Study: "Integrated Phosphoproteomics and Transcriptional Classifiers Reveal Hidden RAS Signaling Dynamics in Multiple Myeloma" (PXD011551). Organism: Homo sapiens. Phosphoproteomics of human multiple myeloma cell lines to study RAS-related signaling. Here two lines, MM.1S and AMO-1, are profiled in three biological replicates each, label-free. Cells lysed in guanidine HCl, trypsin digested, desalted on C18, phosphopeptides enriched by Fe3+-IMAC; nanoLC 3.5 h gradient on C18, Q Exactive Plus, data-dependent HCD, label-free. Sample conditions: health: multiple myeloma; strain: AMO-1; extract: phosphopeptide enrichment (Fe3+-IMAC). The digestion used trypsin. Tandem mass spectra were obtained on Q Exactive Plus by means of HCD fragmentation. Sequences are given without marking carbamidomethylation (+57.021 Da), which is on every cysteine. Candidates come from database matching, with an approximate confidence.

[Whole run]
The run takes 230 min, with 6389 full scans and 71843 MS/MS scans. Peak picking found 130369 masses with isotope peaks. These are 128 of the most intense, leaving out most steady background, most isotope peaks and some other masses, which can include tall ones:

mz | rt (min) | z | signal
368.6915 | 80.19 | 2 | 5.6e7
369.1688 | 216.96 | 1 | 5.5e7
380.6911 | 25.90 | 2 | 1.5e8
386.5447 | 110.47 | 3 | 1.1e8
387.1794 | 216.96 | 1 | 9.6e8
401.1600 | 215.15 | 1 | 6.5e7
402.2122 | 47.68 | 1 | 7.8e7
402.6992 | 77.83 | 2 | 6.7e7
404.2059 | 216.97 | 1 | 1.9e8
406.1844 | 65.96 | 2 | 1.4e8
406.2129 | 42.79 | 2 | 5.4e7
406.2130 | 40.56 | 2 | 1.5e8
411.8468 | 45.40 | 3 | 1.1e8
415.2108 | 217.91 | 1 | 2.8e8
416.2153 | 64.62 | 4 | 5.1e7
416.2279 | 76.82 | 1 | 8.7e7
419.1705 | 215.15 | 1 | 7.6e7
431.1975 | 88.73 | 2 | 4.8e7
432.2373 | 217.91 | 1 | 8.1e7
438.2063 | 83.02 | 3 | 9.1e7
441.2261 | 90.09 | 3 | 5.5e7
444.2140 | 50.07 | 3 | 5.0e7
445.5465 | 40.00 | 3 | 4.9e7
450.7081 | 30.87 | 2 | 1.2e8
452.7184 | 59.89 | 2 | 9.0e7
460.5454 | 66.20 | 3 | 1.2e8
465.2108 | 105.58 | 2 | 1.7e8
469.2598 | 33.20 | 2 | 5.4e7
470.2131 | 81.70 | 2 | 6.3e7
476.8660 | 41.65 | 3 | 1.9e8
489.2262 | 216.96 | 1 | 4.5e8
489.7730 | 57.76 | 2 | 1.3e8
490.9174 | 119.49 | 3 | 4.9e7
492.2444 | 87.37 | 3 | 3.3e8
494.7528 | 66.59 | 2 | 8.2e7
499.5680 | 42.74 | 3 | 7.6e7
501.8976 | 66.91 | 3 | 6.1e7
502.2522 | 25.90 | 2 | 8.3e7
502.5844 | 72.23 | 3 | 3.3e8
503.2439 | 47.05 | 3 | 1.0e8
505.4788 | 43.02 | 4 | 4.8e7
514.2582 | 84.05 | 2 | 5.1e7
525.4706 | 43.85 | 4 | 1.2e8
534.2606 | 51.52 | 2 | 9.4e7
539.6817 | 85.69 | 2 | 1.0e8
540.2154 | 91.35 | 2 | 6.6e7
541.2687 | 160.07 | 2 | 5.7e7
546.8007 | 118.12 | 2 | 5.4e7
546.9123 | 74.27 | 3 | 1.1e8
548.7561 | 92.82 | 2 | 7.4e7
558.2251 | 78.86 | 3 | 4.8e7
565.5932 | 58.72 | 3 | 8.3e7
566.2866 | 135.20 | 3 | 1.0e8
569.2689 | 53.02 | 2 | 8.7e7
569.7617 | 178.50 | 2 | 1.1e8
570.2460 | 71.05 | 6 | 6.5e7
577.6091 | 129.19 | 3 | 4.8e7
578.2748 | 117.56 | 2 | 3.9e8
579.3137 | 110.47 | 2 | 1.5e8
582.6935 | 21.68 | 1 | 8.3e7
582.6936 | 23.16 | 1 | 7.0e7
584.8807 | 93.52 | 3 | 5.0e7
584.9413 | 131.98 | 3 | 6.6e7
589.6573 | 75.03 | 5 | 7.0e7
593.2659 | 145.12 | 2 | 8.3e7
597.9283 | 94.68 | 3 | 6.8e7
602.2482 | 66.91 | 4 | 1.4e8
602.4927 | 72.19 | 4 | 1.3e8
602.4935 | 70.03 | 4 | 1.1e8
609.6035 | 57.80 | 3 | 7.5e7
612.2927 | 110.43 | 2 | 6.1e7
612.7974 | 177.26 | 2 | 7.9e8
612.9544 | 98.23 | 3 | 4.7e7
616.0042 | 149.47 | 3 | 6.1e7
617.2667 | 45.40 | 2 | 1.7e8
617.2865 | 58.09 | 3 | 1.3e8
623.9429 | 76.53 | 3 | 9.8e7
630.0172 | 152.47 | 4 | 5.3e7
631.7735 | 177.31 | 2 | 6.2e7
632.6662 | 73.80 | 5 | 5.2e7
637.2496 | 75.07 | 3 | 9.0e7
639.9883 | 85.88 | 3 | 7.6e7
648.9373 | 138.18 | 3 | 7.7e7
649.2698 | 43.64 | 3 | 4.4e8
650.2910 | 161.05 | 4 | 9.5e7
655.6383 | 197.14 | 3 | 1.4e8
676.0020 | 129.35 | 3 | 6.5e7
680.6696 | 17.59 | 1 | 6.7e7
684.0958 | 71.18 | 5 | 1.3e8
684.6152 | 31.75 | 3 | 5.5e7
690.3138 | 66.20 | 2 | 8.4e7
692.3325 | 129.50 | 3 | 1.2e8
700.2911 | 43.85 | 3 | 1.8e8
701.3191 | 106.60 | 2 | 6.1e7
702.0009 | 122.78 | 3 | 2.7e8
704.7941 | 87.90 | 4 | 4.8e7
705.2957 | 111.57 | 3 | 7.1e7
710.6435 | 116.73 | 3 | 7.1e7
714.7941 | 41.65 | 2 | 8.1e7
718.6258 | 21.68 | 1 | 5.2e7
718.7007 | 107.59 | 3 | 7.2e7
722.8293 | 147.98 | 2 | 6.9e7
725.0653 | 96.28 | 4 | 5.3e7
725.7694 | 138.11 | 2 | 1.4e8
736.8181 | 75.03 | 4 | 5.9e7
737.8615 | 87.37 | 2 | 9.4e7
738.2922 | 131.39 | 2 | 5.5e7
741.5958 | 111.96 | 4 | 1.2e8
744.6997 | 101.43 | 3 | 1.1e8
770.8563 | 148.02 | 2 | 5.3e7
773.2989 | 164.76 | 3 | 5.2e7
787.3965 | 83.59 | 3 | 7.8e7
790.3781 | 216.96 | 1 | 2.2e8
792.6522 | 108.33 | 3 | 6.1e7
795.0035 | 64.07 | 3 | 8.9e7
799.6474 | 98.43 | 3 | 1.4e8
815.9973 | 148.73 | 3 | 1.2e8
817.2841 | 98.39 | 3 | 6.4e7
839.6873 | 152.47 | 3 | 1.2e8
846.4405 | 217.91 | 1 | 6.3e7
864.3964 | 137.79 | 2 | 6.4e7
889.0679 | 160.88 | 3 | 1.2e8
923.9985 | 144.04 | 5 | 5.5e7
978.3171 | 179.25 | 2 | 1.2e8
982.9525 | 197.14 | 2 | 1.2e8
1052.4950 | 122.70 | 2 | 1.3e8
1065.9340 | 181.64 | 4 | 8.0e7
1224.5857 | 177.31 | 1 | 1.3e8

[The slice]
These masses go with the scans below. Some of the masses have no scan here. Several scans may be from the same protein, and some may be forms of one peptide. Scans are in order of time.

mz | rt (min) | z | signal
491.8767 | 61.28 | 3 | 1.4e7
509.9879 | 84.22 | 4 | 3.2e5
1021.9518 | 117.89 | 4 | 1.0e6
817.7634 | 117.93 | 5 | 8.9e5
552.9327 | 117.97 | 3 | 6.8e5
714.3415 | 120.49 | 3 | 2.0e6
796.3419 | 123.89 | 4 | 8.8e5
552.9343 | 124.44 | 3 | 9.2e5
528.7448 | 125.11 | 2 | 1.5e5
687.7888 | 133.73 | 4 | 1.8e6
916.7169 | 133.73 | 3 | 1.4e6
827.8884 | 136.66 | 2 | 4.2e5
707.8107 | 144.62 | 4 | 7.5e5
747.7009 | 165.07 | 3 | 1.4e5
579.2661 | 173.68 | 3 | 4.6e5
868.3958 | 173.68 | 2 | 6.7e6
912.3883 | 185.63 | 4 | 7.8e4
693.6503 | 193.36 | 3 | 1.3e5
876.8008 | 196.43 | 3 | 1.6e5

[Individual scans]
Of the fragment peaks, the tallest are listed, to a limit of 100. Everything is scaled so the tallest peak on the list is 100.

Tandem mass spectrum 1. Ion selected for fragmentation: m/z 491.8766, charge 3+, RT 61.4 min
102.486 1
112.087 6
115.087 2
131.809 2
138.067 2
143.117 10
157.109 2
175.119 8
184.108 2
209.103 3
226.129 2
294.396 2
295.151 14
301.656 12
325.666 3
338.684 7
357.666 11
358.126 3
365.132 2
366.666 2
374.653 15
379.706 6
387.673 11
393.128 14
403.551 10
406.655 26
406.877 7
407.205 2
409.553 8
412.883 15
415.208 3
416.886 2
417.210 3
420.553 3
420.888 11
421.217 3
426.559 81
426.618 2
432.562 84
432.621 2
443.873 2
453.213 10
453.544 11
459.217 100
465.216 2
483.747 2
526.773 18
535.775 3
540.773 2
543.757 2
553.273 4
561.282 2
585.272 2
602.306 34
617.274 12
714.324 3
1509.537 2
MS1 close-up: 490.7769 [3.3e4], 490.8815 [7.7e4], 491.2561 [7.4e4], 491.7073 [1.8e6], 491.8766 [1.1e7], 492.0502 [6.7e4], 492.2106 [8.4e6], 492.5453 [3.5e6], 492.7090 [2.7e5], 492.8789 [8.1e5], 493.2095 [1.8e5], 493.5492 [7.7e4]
Ion assignments: -
Best match: no confident match

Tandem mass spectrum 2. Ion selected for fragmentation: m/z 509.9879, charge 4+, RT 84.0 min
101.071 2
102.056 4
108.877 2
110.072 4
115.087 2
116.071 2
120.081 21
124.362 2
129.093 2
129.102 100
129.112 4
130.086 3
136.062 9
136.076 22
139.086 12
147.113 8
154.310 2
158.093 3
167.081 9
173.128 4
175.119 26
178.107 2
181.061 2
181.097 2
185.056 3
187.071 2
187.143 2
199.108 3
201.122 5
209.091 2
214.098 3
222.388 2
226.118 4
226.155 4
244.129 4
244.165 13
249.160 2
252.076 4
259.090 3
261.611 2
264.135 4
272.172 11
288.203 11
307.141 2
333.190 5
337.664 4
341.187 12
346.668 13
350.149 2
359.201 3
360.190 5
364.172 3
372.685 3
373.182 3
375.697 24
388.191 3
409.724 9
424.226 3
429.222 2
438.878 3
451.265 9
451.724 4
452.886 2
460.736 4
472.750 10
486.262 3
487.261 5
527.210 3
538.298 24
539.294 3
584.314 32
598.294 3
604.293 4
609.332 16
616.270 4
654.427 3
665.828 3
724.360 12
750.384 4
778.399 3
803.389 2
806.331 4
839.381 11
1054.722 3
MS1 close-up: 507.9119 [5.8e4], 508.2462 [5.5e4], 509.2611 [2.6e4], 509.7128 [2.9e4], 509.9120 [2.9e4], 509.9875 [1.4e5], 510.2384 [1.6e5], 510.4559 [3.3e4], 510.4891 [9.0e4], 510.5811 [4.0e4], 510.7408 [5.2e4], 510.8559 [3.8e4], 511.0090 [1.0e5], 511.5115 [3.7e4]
Ion assignments: -
Best match: unidentified

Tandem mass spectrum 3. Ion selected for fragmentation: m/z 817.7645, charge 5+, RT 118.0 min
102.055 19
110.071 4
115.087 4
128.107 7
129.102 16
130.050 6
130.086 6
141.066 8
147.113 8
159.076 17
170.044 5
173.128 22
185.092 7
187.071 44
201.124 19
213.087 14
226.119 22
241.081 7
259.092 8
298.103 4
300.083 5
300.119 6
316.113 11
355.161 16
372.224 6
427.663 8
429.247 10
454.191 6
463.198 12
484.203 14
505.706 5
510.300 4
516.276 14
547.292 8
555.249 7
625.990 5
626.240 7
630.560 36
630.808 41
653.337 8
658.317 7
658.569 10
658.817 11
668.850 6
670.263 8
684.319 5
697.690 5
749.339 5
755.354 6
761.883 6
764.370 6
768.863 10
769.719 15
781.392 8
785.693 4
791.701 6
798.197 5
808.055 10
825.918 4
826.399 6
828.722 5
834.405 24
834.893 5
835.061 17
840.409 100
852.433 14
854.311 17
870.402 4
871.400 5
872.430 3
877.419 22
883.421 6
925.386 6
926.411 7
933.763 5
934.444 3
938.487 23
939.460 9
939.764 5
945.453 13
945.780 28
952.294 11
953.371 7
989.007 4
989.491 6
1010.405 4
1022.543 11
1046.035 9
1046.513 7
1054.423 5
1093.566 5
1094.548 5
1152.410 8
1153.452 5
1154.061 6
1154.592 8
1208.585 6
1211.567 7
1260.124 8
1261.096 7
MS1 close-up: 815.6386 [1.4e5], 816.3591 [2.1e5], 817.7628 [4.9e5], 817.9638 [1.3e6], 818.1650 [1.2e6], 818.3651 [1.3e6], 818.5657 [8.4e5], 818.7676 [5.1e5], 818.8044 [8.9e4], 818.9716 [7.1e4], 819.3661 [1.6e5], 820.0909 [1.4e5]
Ion assignments:
147.113  y1 +K
372.224  y3 +PQ
429.247  y4 +G
516.276  y5 +S
653.337  y6 +H
781.392  y7 +Q
852.433  y8 +A
1022.543  y10 +GL
1093.566  y11 +A
547.292  y11²⁺
1208.585  y12 +D
668.850  y13²⁺ +K
761.883  y15²⁺ +AD
825.918  y16²⁺ +K
938.487  y18²⁺ +PQ
625.990  y18³⁺
989.007  y19²⁺ +T
1046.035  y20²⁺ +N
697.690  y20³⁺
1154.061  y22²⁺ +SE
769.719  y22³⁺
1211.567  y23²⁺ +D
808.055  y23³⁺
1260.124  y24²⁺ +P
840.409  y24³⁺
883.421  y25³⁺ +E
945.453  y27³⁺ +GE
201.124  b2 +VT
684.319  b6
755.354  b7 +A
1152.410  b10 +DS(ph)D
129.102  y1-H2O
130.086  y1-NH3
764.370  y7-NH3
1054.423  b10-H3PO4
173.128  a2
298.103  int. EAD-H2O
300.119  int. PDS
316.113  int. EAD
355.161  int. PQE
484.203  int. PQEE
670.263  int. PQEEAD
102.055  imm(E)
110.071  imm(H)
945.780  y27³⁺+i
Best match: VTPQEEADS(ph)DVGEEPDSENTPQKADKDAGLAQHSGPQK
Probability: 98%

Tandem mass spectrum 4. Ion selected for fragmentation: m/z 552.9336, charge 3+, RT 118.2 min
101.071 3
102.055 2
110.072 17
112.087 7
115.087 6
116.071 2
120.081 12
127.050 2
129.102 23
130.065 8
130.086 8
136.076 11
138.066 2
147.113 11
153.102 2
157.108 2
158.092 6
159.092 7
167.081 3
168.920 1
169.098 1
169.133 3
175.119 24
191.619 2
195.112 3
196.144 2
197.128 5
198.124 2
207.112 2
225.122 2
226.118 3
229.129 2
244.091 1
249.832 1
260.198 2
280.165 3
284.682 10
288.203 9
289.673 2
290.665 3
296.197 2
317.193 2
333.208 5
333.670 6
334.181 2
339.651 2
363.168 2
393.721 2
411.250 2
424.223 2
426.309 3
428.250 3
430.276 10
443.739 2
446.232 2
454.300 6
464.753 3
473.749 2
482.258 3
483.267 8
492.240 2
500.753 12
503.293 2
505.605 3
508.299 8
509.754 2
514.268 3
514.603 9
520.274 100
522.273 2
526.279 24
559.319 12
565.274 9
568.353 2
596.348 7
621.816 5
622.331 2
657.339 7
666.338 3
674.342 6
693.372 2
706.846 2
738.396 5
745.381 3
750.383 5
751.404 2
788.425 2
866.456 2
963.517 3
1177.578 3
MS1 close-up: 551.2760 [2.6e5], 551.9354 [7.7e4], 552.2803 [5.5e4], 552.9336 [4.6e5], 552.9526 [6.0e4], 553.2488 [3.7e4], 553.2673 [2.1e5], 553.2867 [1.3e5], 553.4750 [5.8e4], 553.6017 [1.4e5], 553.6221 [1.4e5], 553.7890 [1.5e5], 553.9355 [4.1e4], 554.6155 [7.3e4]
Ion assignments:
175.119  y1 +R
317.193  y3 +AA
430.276  y4 +L
559.319  y5 +E
280.165  y5²⁺
674.342  y6 +D
745.381  y7 +A
1177.578  y11
157.108  y1-H2O
158.092  y1-NH3
229.129  y2-NH3
191.619  b3-H3PO4²⁺
290.665  b5-H3PO4²⁺
334.181  b6-H3PO4²⁺
500.753  b9-H3PO4²⁺
565.274  b10-H3PO4²⁺
621.816  b11-H3PO4²⁺
657.339  b12-H3PO4²⁺
520.274  precursor-H3PO4³⁺
102.055  imm(E)
112.087  imm(R-NH3)
120.081  imm(F)
Best match: RS(ph)RPTSFADELAAR
Probability: 90%

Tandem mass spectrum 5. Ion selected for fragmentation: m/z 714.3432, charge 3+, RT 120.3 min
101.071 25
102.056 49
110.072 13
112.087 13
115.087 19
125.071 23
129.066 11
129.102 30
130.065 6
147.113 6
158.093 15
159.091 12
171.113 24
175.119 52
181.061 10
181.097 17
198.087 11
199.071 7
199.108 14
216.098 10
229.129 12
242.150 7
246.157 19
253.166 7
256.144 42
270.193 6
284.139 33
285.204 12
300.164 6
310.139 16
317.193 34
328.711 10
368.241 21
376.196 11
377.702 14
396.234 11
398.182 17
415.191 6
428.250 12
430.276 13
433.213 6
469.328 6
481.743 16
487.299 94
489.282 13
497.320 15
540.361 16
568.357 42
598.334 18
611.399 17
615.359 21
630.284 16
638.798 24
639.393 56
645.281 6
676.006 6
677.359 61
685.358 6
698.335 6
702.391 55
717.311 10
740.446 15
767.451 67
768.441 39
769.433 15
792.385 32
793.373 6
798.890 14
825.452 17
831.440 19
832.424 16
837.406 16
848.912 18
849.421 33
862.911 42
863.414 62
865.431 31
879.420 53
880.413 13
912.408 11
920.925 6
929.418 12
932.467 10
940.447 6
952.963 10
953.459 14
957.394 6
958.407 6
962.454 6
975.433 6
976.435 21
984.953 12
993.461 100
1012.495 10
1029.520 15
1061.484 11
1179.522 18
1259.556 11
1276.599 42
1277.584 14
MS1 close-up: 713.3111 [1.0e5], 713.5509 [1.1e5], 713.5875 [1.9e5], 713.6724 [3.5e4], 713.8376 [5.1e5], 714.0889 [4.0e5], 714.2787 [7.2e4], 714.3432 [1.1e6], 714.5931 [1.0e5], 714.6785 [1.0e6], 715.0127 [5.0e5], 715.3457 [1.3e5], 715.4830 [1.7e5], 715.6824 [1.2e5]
Ion assignments:
175.119  y1 +R
376.196  y3 +NS
489.282  y4 +L
677.359  y6 +ST
792.385  y7 +D
879.420  y8 +S
993.461  y9 +N
1179.522  y10 +W
1276.599  y11 +P
638.798  y11²⁺
285.204  b2 +RK
865.431  b7
433.213  b7²⁺
481.743  b8²⁺ +P
940.447  b16²⁺
158.093  y1-NH3
975.433  y9-H2O
976.435  y9-NH3
1259.556  y11-NH3
630.284  y11-NH3²⁺
368.241  b3-H2O
639.393  b6-H3PO4
767.451  b7-H3PO4
398.182  int. PWN
101.071  imm(Q)
112.087  imm(R-NH3)
159.091  imm(W)
Best match: RKTGT(ph)LQPWNSDSTLNSR
Probability: 55%
Lower-ranked matches: RKT(ph)GTLQPWNSDSTLNSR 45%

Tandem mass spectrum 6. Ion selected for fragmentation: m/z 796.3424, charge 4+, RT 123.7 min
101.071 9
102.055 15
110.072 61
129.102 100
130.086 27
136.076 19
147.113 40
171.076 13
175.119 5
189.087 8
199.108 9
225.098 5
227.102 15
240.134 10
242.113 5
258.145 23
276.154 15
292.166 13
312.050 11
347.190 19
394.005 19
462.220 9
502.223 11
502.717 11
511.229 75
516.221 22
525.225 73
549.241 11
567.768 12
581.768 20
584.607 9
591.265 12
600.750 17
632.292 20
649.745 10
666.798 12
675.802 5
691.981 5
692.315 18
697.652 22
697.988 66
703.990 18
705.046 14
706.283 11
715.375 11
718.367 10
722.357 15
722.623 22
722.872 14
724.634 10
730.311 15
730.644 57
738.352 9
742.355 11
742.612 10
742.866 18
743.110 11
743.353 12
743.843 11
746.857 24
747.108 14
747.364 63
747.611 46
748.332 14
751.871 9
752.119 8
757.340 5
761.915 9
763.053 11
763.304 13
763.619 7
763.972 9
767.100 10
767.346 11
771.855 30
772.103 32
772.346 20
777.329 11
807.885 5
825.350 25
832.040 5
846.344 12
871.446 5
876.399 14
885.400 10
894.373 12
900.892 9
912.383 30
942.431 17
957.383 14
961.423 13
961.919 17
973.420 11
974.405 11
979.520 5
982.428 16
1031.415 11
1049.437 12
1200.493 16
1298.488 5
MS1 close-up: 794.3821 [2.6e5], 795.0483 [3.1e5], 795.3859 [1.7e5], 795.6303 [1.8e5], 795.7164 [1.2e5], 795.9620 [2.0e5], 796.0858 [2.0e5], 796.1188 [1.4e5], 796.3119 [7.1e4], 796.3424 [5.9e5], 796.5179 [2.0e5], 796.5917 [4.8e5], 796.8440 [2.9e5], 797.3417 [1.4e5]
Ion assignments:
147.113  y1 +K
276.154  y2 +E
347.190  y3 +A
462.220  y4 +D
591.265  y5 +E
706.283  y6 +D
777.329  y7 +A
1298.488  y11
649.745  y11²⁺
549.241  b4
825.350  b6 +FE
912.383  b7 +S
1049.437  b8 +H
525.225  b8²⁺
581.768  b9²⁺ +I
632.292  b10²⁺ +T
675.802  b11²⁺ +S
757.340  b12²⁺ +Y
885.400  b14²⁺ +KQ
942.431  b15²⁺ +N
703.990  b17³⁺ +PE
129.102  y1-H2O
130.086  y1-NH3
258.145  y2-H2O
846.344  y8-H3PO4
974.405  y9-H3PO4
1200.493  y11-H3PO4
600.750  y11-H3PO4²⁺
961.423  y17-H3PO4²⁺
894.373  b7-H2O
1031.415  b8-H2O
516.221  b8-H2O²⁺
666.798  b11-H2O²⁺
748.332  b12-H2O²⁺
876.399  b14-H2O²⁺
101.071  imm(Q)
102.055  imm(E)
110.072  imm(H)
136.076  imm(Y)
961.919  y17-H3PO4²⁺+i
Best match: YNRDFESHITSYKQNPEQS(ph)ADEDAEK with an M+1 precursor
Probability: 99%

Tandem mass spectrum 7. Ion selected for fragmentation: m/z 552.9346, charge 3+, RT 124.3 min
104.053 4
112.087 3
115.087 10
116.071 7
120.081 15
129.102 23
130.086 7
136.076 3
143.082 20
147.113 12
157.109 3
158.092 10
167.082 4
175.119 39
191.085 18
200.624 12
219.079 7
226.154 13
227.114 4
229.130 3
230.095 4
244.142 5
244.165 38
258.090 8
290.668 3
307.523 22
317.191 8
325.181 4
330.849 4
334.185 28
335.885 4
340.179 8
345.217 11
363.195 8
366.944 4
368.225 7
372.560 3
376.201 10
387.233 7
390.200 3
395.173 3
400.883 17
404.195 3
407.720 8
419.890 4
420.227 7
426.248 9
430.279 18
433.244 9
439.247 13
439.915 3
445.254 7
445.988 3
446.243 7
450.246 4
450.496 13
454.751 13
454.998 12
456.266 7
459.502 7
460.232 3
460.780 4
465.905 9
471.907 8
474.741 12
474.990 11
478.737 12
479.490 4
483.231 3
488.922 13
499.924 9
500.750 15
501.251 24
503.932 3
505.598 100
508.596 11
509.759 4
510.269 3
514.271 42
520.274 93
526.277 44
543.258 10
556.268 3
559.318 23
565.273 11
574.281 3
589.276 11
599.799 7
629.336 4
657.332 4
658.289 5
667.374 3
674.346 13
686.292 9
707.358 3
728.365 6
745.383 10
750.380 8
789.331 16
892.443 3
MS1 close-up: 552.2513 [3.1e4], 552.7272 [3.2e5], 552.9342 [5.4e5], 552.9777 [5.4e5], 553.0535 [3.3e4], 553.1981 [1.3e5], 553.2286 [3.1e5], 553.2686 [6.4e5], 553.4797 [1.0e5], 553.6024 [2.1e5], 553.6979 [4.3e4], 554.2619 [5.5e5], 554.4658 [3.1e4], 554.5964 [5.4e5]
Same precursor as scan 4, but 6 min later. A modification may sit on another residue here, which would move the fragments between the two sites. Shared peaks include scan 4's y1, y3, y4, y5, y6 and y7.
Ion assignments:
175.119  y1 +R
317.191  y3 +AA
430.279  y4 +L
559.318  y5 +E
674.346  y6 +D
745.383  y7 +A
892.443  y8 +F
244.142  b2 +RS
200.624  b3²⁺ +R
157.109  y1-H2O
158.092  y1-NH3
229.130  y2-NH3
728.365  y7-NH3
227.114  b2-NH3
290.668  b5-H3PO4²⁺
334.185  b6-H3PO4²⁺
407.720  b7-H3PO4²⁺
500.750  b9-H3PO4²⁺
565.273  b10-H3PO4²⁺
520.274  precursor-H3PO4³⁺
112.087  imm(R-NH3)
120.081  imm(F)
Best match: RSRPT(ph)SFADELAAR
Probability: 60%
Lower-ranked matches: RSRPTS(ph)FADELAAR 30%; RS(ph)RPTSFADELAAR 5%

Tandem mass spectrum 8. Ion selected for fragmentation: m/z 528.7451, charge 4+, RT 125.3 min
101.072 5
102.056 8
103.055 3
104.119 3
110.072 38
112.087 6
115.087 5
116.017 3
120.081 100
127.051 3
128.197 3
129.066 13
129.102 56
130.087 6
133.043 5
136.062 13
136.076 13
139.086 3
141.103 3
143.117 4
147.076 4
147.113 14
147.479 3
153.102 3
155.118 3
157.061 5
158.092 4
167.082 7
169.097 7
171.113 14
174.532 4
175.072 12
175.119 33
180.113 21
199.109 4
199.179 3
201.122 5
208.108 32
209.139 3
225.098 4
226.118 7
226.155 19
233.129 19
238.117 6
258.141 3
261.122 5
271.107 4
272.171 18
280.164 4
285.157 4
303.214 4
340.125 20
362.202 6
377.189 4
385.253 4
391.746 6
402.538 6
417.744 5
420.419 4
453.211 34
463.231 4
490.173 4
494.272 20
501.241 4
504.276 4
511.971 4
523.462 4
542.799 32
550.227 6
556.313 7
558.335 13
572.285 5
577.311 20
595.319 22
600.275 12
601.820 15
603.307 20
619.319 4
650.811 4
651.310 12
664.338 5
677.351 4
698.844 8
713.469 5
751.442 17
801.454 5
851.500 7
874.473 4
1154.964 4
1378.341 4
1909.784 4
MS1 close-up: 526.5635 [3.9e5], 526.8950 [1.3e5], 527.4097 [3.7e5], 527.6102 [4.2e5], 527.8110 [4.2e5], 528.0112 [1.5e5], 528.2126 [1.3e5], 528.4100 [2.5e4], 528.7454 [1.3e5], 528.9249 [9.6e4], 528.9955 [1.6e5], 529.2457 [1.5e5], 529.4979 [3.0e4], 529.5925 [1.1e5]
Ion assignments:
175.119  y1 +R
272.171  y2 +P
558.335  y5 +GTK
801.454  y7 +DK
494.272  y8²⁺ +W
542.799  y9²⁺ +P
362.202  y9³⁺
225.098  b2 +HS
340.125  b3 +D
453.211  b4 +L
600.275  b5 +F
158.092  y1-NH3
577.311  y10-H3PO4²⁺
664.338  y12-H3PO4²⁺
572.285  a5
110.072  imm(H)
112.087  imm(R-NH3)
120.081  imm(F)
Best match: HSDLFSSSS(ph)PWDKGTKPR
Probability: 90%

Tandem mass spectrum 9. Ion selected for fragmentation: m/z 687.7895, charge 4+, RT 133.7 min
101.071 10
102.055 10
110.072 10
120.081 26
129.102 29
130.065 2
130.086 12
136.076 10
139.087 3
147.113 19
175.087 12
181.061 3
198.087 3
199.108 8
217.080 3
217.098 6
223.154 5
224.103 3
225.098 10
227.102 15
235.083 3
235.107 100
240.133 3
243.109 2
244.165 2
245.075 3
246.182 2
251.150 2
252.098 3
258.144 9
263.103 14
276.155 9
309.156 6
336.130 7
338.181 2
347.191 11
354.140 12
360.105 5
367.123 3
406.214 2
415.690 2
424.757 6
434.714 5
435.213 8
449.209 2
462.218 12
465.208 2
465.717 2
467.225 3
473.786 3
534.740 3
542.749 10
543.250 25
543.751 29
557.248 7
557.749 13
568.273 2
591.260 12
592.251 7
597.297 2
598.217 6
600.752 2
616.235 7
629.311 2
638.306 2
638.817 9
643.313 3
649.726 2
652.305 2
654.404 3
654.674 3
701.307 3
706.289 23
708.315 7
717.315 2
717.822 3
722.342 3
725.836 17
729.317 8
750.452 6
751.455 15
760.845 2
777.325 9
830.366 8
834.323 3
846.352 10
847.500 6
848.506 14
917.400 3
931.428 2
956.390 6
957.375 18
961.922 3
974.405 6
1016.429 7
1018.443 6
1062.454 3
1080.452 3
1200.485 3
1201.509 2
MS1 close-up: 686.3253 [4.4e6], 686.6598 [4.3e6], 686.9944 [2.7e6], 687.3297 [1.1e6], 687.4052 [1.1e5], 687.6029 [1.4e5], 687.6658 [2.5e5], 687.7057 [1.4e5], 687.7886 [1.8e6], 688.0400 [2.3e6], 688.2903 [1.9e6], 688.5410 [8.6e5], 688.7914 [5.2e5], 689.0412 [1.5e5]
Ion assignments:
147.113  y1 +K
276.155  y2 +E
347.191  y3 +A
462.218  y4 +D
591.260  y5 +E
706.289  y6 +D
777.325  y7 +A
263.103  b2 +DF
616.235  b5 +ESH
729.317  b6 +I
830.366  b7 +T
415.690  b7²⁺
917.400  b8 +S
1080.452  b9 +Y
725.836  b12²⁺ +KQN
129.102  y1-H2O
130.086  y1-NH3
258.144  y2-H2O
846.352  y8-H3PO4
974.405  y9-H3PO4
600.752  y11-H3PO4²⁺
1062.454  b9-H2O
717.315  b12-NH3²⁺
235.107  a2
199.108  int. PE-CO
217.080  int. ES
223.154  int. HI-CO
225.098  int. SH
227.102  int. PE
243.109  int. QN
245.075  int. DE
251.150  int. HI
336.130  int. ESH-H2O
338.181  int. SHI
354.140  int. ESH
360.105  int. DED
467.225  int. ESHI
101.071  imm(Q)
102.055  imm(E)
110.072  imm(H)
120.081  imm(F)
136.076  imm(Y)
717.822  b12-NH3²⁺+i
Best match: DFESHITSYKQNPEQS(ph)ADEDAEK
Probability: 99%

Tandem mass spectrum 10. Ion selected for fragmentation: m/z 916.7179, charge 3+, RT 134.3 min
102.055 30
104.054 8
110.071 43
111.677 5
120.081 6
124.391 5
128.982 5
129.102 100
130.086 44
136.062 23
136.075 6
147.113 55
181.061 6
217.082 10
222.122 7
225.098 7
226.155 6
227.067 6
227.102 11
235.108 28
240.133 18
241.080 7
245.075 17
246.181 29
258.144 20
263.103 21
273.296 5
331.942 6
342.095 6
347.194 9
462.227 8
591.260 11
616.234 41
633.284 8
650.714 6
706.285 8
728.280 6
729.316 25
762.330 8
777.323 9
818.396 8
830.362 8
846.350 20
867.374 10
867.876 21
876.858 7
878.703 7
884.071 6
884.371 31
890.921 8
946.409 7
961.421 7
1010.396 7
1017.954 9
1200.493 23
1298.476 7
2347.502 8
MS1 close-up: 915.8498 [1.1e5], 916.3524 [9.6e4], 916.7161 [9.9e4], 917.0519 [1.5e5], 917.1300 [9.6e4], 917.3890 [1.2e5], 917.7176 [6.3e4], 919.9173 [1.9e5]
Same neutral mass as scan 9, in a different charge state. Shared peaks include that scan's b6, b7, y1, y3, y4, y5, y6 and y7.
Ion assignments:
147.113  y1 +K
347.194  y3 +AE
462.227  y4 +D
591.260  y5 +E
706.285  y6 +D
777.323  y7 +A
1298.476  y11
1010.396  y17²⁺
263.103  b2 +DF
616.234  b5 +ESH
729.316  b6 +I
830.362  b7 +T
129.102  y1-H2O
130.086  y1-NH3
258.144  y2-H2O
846.350  y8-H3PO4
1200.493  y11-H3PO4
867.374  y15-H3PO4²⁺
961.421  y17-H3PO4²⁺
1017.954  y18-H3PO4²⁺
235.108  a2
884.071  precursor-H3PO4³⁺
217.082  int. ES
225.098  int. SH
227.067  int. DE-H2O
227.102  int. PE
245.075  int. DE
102.055  imm(E)
110.071  imm(H)
120.081  imm(F)
136.075  imm(Y)
867.876  y15-H3PO4²⁺+i
Best match: DFESHITSYKQNPEQS(ph)ADEDAEK
Probability: 99%

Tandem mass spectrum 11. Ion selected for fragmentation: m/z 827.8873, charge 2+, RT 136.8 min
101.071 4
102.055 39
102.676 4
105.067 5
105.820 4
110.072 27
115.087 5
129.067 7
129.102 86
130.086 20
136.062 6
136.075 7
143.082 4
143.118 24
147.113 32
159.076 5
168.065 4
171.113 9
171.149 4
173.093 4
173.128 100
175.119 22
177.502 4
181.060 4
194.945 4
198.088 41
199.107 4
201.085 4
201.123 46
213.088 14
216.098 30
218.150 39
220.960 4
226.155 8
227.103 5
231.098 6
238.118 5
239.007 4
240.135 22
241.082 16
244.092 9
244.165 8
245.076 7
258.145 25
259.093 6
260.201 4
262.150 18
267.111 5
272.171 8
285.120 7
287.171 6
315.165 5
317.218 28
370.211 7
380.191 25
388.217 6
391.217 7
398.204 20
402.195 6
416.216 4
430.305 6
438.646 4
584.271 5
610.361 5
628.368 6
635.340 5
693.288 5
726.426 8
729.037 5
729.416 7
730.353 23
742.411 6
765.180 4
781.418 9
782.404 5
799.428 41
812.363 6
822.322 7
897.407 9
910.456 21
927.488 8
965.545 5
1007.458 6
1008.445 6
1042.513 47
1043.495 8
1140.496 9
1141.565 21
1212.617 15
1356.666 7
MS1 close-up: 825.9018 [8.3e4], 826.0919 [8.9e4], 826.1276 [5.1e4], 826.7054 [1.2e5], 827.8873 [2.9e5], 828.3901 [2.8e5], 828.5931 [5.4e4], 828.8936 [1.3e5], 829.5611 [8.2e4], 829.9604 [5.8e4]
Ion assignments:
147.113  y1 +K
218.150  y2 +A
317.218  y3 +V
430.305  y4 +I
897.407  y8
1140.496  y10 +DQ
201.123  b2 +SI
258.145  b3 +G
416.216  b5 +SA
129.102  y1-H2O
130.086  y1-NH3
628.368  y6-H3PO4
742.411  y7-H3PO4
799.428  y8-H3PO4
927.488  y9-H3PO4
1007.458  y9-H2O
1008.445  y9-NH3
1042.513  y10-H3PO4
1212.617  y12-H3PO4
1356.666  y14-H3PO4
240.135  b3-H2O
398.204  b5-H2O
173.128  a2
388.217  a5
143.118  int. IG-CO
159.076  int. SA
171.113  int. IG
198.088  int. GSA-H2O
216.098  int. GSA
244.092  int. DQ
315.165  int. GSAV
101.071  imm(Q)
102.055  imm(E)
Best match: SIGSAVDQGNES(ph)IVAK
Probability: 99%

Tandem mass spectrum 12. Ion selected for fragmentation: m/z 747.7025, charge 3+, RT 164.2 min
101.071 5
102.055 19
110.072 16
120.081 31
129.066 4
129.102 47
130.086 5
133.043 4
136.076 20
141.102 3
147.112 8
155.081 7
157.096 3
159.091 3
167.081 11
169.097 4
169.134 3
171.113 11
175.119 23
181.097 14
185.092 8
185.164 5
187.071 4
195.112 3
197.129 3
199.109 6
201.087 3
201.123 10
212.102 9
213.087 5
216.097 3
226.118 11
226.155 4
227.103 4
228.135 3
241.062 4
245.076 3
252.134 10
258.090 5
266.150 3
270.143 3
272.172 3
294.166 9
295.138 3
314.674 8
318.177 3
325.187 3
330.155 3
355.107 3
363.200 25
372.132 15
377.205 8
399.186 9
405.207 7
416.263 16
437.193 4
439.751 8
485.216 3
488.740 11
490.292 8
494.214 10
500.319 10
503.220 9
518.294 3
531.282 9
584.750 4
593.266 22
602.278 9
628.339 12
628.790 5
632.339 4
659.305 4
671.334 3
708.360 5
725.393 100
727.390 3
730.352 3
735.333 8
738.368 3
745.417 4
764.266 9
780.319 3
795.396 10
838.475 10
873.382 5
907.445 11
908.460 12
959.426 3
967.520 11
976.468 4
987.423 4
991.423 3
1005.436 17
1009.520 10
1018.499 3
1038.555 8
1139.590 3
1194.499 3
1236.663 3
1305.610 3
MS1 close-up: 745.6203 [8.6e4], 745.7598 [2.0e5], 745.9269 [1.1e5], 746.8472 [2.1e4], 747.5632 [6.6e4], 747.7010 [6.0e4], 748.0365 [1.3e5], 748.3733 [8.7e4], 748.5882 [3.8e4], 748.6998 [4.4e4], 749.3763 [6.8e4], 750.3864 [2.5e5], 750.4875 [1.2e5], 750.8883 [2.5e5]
Ion assignments:
175.119  y1 +R
416.263  y3 +LQ
531.282  y4 +D
266.150  y4²⁺
628.339  y5 +P
314.674  y5²⁺
725.393  y6 +P
363.200  y6²⁺
838.475  y7 +I
967.520  y8 +E
1038.555  y9 +A
1139.590  y10 +T
1236.663  y11 +P
294.166  b2 +RH
659.305  b5 +T(ph)LA
330.155  b5²⁺
1005.436  b8 +MTN
503.220  b8²⁺
602.278  b10²⁺ +PT
708.360  y6-NH3
377.205  b3-H3PO4
490.292  b4-H3PO4
873.382  b7-H2O
437.193  b7-H2O²⁺
907.445  b8-H3PO4
987.423  b8-H2O
494.214  b8-H2O²⁺
593.266  b10-H2O²⁺
628.790  b11-H2O²⁺
171.113  int. PT-CO
181.097  int. PT-H2O
185.092  int. PD-CO
195.112  int. PP
199.109  int. PT
201.087  int. AE
212.102  int. NP
213.087  int. PD
216.097  int. TN
252.134  int. PTA-H2O
270.143  int. PTA
399.186  int. PTAE
101.071  imm(Q)
102.055  imm(E)
110.072  imm(H)
Best match: RHT(ph)LAMTNPTAEIPPDLQR
Probability: 99%

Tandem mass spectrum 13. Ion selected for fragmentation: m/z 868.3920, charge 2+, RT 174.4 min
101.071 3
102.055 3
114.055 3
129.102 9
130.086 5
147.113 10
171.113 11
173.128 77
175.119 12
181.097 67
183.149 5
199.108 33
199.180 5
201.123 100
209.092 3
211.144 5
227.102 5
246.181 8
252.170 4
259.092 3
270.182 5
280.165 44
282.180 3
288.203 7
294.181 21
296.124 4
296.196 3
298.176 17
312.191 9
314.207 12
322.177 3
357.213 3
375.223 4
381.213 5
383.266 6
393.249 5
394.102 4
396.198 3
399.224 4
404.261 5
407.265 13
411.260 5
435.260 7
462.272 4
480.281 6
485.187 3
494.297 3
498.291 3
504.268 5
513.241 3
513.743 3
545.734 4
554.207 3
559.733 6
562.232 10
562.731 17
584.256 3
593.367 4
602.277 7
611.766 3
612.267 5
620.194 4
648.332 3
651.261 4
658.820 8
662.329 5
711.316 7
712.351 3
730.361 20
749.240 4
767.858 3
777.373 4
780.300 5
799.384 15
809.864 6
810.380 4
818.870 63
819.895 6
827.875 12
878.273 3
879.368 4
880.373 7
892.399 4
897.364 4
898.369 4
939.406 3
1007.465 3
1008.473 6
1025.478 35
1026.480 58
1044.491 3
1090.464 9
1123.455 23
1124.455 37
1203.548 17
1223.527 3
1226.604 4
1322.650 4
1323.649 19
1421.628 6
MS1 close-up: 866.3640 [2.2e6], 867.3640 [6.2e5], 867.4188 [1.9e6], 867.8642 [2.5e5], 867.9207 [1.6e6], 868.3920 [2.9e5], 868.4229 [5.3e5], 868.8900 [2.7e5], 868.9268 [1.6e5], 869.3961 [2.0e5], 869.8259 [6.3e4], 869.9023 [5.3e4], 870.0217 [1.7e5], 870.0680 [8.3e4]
Ion assignments:
175.119  y1 +R
404.261  y3 +TK
648.332  y5 +ED
777.373  y6 +E
892.399  y7 +D
651.261  y10²⁺ +LS(ph)E
209.092  b2 +(pyro)-QP
322.177  b3 +L
435.260  b4 +L
1090.464  y9-H3PO4
545.734  y9-H3PO4²⁺
1203.548  y10-H3PO4
602.277  y10-H3PO4²⁺
658.820  y11-H3PO4²⁺
181.097  a2
294.181  a3
407.265  a4
101.071  imm(Q)
102.055  imm(E)
Best match: (pyro)-QPLLLS(ph)EDEEDTKR
Probability: 99%

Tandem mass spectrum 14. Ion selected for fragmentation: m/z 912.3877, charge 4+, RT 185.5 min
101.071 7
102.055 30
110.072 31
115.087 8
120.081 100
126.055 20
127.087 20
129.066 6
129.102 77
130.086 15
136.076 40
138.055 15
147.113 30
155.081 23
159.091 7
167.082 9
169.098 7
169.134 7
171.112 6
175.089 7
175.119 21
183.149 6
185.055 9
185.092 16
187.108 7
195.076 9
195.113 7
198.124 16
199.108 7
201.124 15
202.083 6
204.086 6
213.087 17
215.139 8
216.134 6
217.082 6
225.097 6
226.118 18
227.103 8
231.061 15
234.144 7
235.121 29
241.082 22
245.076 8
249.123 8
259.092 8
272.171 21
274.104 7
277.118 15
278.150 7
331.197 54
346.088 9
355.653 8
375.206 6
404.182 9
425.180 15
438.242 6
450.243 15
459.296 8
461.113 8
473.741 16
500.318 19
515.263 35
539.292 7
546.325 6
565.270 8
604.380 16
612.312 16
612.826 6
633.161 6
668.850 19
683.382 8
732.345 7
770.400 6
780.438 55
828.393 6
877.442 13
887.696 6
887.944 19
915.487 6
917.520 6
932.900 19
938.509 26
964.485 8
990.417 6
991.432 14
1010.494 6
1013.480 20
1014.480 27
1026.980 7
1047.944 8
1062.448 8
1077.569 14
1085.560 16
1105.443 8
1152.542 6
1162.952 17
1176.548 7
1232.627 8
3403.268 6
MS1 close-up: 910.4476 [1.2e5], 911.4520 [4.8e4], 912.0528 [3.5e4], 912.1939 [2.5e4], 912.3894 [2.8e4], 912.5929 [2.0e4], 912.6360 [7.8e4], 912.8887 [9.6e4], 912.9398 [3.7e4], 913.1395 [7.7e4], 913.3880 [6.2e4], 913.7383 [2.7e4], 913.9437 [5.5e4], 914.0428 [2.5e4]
Ion assignments:
147.113  y1 +K
234.144  y2 +S
331.197  y3 +P
459.296  y4 +K
546.325  y5 +S
683.382  y6 +H
780.438  y7 +P
938.509  y9 +SA
1085.560  y10 +F
1232.627  y11 +F
932.900  y17²⁺
990.417  y18²⁺ +D
1047.944  y19²⁺ +D
1105.443  y20²⁺ +D
1162.952  y21²⁺ +D
355.653  b6²⁺
404.182  b7²⁺ +P
1062.448  b10 +PTG
129.102  y1-H2O
130.086  y1-NH3
216.134  y2-H2O
198.124  b2-H3PO4
515.263  b5-H3PO4
612.312  b6-H3PO4
964.485  b10-H3PO4
1077.569  b11-H3PO4
539.292  b11-H3PO4²⁺
612.826  b12-H3PO4²⁺
127.087  int. GP-CO
155.081  int. GP
167.082  int. PS-H2O
169.098  int. AP
171.112  int. GL
185.092  int. PS
195.113  int. PP
199.108  int. PT
225.097  int. HS
231.061  int. DD
235.121  int. PH
346.088  int. DDD
450.243  int. PHSK
461.113  int. DDDD
110.072  imm(H)
120.081  imm(F)
136.076  imm(Y)
Best match: KS(ph)PYGPPPTGLFDDDDGDDDDDFFSAPHSKPSK
Probability: 98%

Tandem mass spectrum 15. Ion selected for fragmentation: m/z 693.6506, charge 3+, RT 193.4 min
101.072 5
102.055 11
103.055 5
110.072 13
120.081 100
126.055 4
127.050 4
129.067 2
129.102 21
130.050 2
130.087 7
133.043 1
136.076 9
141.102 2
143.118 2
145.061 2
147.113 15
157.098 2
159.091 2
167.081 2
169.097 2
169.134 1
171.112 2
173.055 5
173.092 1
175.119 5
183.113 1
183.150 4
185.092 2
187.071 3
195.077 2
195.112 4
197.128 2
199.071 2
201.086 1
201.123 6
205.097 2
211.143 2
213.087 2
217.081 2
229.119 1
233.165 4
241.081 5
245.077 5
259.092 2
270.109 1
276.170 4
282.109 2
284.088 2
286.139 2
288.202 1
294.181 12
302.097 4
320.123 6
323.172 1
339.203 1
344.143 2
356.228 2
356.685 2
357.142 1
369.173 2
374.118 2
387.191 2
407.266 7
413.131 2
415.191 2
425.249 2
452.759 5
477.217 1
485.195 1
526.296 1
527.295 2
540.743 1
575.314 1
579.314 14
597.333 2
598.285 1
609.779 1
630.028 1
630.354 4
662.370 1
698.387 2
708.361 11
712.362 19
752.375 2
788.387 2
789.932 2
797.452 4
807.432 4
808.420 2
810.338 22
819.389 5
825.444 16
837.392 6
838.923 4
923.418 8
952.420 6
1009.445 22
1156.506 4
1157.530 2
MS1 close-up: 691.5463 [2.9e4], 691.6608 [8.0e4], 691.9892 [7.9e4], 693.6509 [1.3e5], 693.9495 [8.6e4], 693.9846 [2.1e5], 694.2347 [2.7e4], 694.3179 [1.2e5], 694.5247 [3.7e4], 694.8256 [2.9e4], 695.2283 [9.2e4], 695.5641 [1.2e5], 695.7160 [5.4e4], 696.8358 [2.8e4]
Ion assignments:
147.113  y1 +K
294.181  y2 +F
407.266  y3 +L
579.314  y5 +GD
708.361  y6 +E
837.392  y7 +E
952.420  y8 +D
1009.445  y9 +G
1156.506  y10 +F
356.228  b3 +KVQ
810.338  b7
923.418  b8 +I
129.102  y1-H2O
130.087  y1-NH3
276.170  y2-H2O
819.389  y7-H2O
211.143  b2-NH3
339.203  b3-NH3
425.249  b4-H3PO4
526.296  b5-H3PO4
597.333  b6-H3PO4
712.362  b7-H3PO4
356.685  b7-H3PO4²⁺
825.444  b8-H3PO4
145.061  int. GD-CO
173.055  int. GD
173.092  int. TA
187.071  int. AD
201.123  int. DI-CO
205.097  int. FG
217.081  int. DE-CO
229.119  int. DI
241.081  int. EE-H2O
245.077  int. DE
259.092  int. EE
284.088  int. GDE-H2O
286.139  int. GDL
302.097  int. GDE
320.123  int. FGD
374.118  int. DEE
101.072  imm(Q)
102.055  imm(E)
120.081  imm(F)
Best match: KVQS(ph)TADIFGDEEGDLFK
Probability: 70%
Lower-ranked matches: KVQST(ph)ADIFGDEEGDLFK 30%

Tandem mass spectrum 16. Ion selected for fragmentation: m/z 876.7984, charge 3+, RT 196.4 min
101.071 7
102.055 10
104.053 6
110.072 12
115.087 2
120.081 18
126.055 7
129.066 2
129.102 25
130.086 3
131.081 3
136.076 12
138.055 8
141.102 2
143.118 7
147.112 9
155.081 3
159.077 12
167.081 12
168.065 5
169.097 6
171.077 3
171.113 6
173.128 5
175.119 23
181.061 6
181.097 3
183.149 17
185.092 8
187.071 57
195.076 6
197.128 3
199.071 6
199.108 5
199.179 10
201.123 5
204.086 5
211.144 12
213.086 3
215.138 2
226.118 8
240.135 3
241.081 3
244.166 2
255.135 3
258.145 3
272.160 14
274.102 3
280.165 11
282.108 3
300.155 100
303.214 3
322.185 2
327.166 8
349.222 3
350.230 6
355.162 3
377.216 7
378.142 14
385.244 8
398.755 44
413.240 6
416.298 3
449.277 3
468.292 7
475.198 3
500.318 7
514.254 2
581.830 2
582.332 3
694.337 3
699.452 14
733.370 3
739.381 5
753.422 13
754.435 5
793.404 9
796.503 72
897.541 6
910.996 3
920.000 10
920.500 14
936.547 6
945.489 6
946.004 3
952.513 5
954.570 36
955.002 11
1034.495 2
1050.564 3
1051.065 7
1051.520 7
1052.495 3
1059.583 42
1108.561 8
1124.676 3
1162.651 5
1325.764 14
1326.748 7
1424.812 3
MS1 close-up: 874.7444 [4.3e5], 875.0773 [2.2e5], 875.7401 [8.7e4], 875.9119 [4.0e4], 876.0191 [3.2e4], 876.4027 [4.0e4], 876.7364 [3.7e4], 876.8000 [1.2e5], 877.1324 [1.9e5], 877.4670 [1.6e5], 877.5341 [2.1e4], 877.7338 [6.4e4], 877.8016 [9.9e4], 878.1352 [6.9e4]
Ion assignments:
175.119  y1 +R
303.214  y2 +K
416.298  y3 +L
699.452  y6 +PSV
350.230  y6²⁺
796.503  y7 +P
398.755  y7²⁺
897.541  y8 +T
449.277  y8²⁺
954.570  y9 +G
1124.676  y11 +GI
1325.764  y14 +GGS
1424.812  y15 +V
920.000  y19²⁺
1108.561  y22²⁺ +PIS(ph)
187.071  b2 +GE
300.155  b3 +L
413.240  b4 +I
910.996  y19-H2O²⁺
1051.520  y21-NH3²⁺
1059.583  y22-H3PO4²⁺
159.077  a2
272.160  a3
385.244  a4
143.118  int. GI-CO
167.081  int. PS-H2O
171.113  int. GI
181.097  int. TP-H2O
183.149  int. IP-CO
185.092  int. PS
199.108  int. TP
211.144  int. IP
240.135  int. SGI-H2O
258.145  int. SGI
378.142  int. PIS(ph)
475.198  int. PIS(ph)P
514.254  int. PSTEV
102.055  imm(E)
920.500  y19²⁺+i
Best match: GELIPIS(ph)PSTEVGGSGIGTPPSVLKR
Probability: 90%
Lower-ranked matches: GELIPISPS(ph)TEVGGSGIGTPPSVLKR 5%

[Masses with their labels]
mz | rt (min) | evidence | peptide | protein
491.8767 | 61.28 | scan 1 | unknown | -
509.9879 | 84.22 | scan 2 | unknown | -
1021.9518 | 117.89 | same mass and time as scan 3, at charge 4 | VTPQEEADS(ph)DVGEEPDSENTPQKADKDAGLAQHSGPQK | FGD3
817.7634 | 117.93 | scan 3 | VTPQEEADS(ph)DVGEEPDSENTPQKADKDAGLAQHSGPQK | FGD3
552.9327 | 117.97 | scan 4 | RS(ph)RPTSFADELAAR | WASHC2A (or a close relative)
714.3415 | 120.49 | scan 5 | RKTGT(ph)LQPWNSDSTLNSR (site uncertain) | RACGAP1
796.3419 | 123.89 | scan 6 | YNRDFESHITSYKQNPEQS(ph)ADEDAEK with an M+1 precursor | EIF3CL (or a close relative)
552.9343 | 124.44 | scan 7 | RSRPT(ph)SFADELAAR (site uncertain) | WASHC2A (or a close relative)
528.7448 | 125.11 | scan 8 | HSDLFSSSS(ph)PWDKGTKPR | WASHC2A (or a close relative)
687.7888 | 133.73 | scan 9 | DFESHITSYKQNPEQS(ph)ADEDAEK | EIF3CL (or a close relative)
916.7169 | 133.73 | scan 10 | DFESHITSYKQNPEQS(ph)ADEDAEK | EIF3CL (or a close relative)
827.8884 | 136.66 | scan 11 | SIGSAVDQGNES(ph)IVAK | RACGAP1
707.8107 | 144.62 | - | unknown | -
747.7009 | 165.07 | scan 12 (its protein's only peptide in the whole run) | RHT(ph)LAMTNPTAEIPPDLQR | SIK3 (rests on one peptide)
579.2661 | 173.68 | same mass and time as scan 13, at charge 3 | (pyro)-QPLLLS(ph)EDEEDTKR | EIF3CL (or a close relative)
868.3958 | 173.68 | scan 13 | (pyro)-QPLLLS(ph)EDEEDTKR | EIF3CL (or a close relative)
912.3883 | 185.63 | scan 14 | KS(ph)PYGPPPTGLFDDDDGDDDDDFFSAPHSKPSK | WASHC2A (or a close relative)
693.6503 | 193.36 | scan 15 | KVQS(ph)TADIFGDEEGDLFK (site uncertain) | WASHC2A (or a close relative)
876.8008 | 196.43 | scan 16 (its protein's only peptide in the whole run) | GELIPIS(ph)PSTEVGGSGIGTPPSVLKR (site uncertain) | MYBL2 (rests on one peptide)

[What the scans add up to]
- Scans 4, 7, 8, 14 and 15: 4 peptides of WASH complex subunit 2A (WASHC2A, Q641Q2). These scans cover residues 283-296, 440-472, 475-492 and 779-796 of its 1341 residues. Each could also come from a close relative.
- Scans 5 and 11: 2 peptides of Rac GTPase-activating protein 1 (RACGAP1, Q9H0H5). These scans cover residues 203-218 and 247-264 of its 632 residues.
- Scans 6, 9, 10 and 13: 3 peptides of Eukaryotic translation initiation factor 3 subunit C-like protein (EIF3CL, B5ME19). These scans cover residues 34-47 and 148-173 of its 914 residues. Each could also come from a close relative.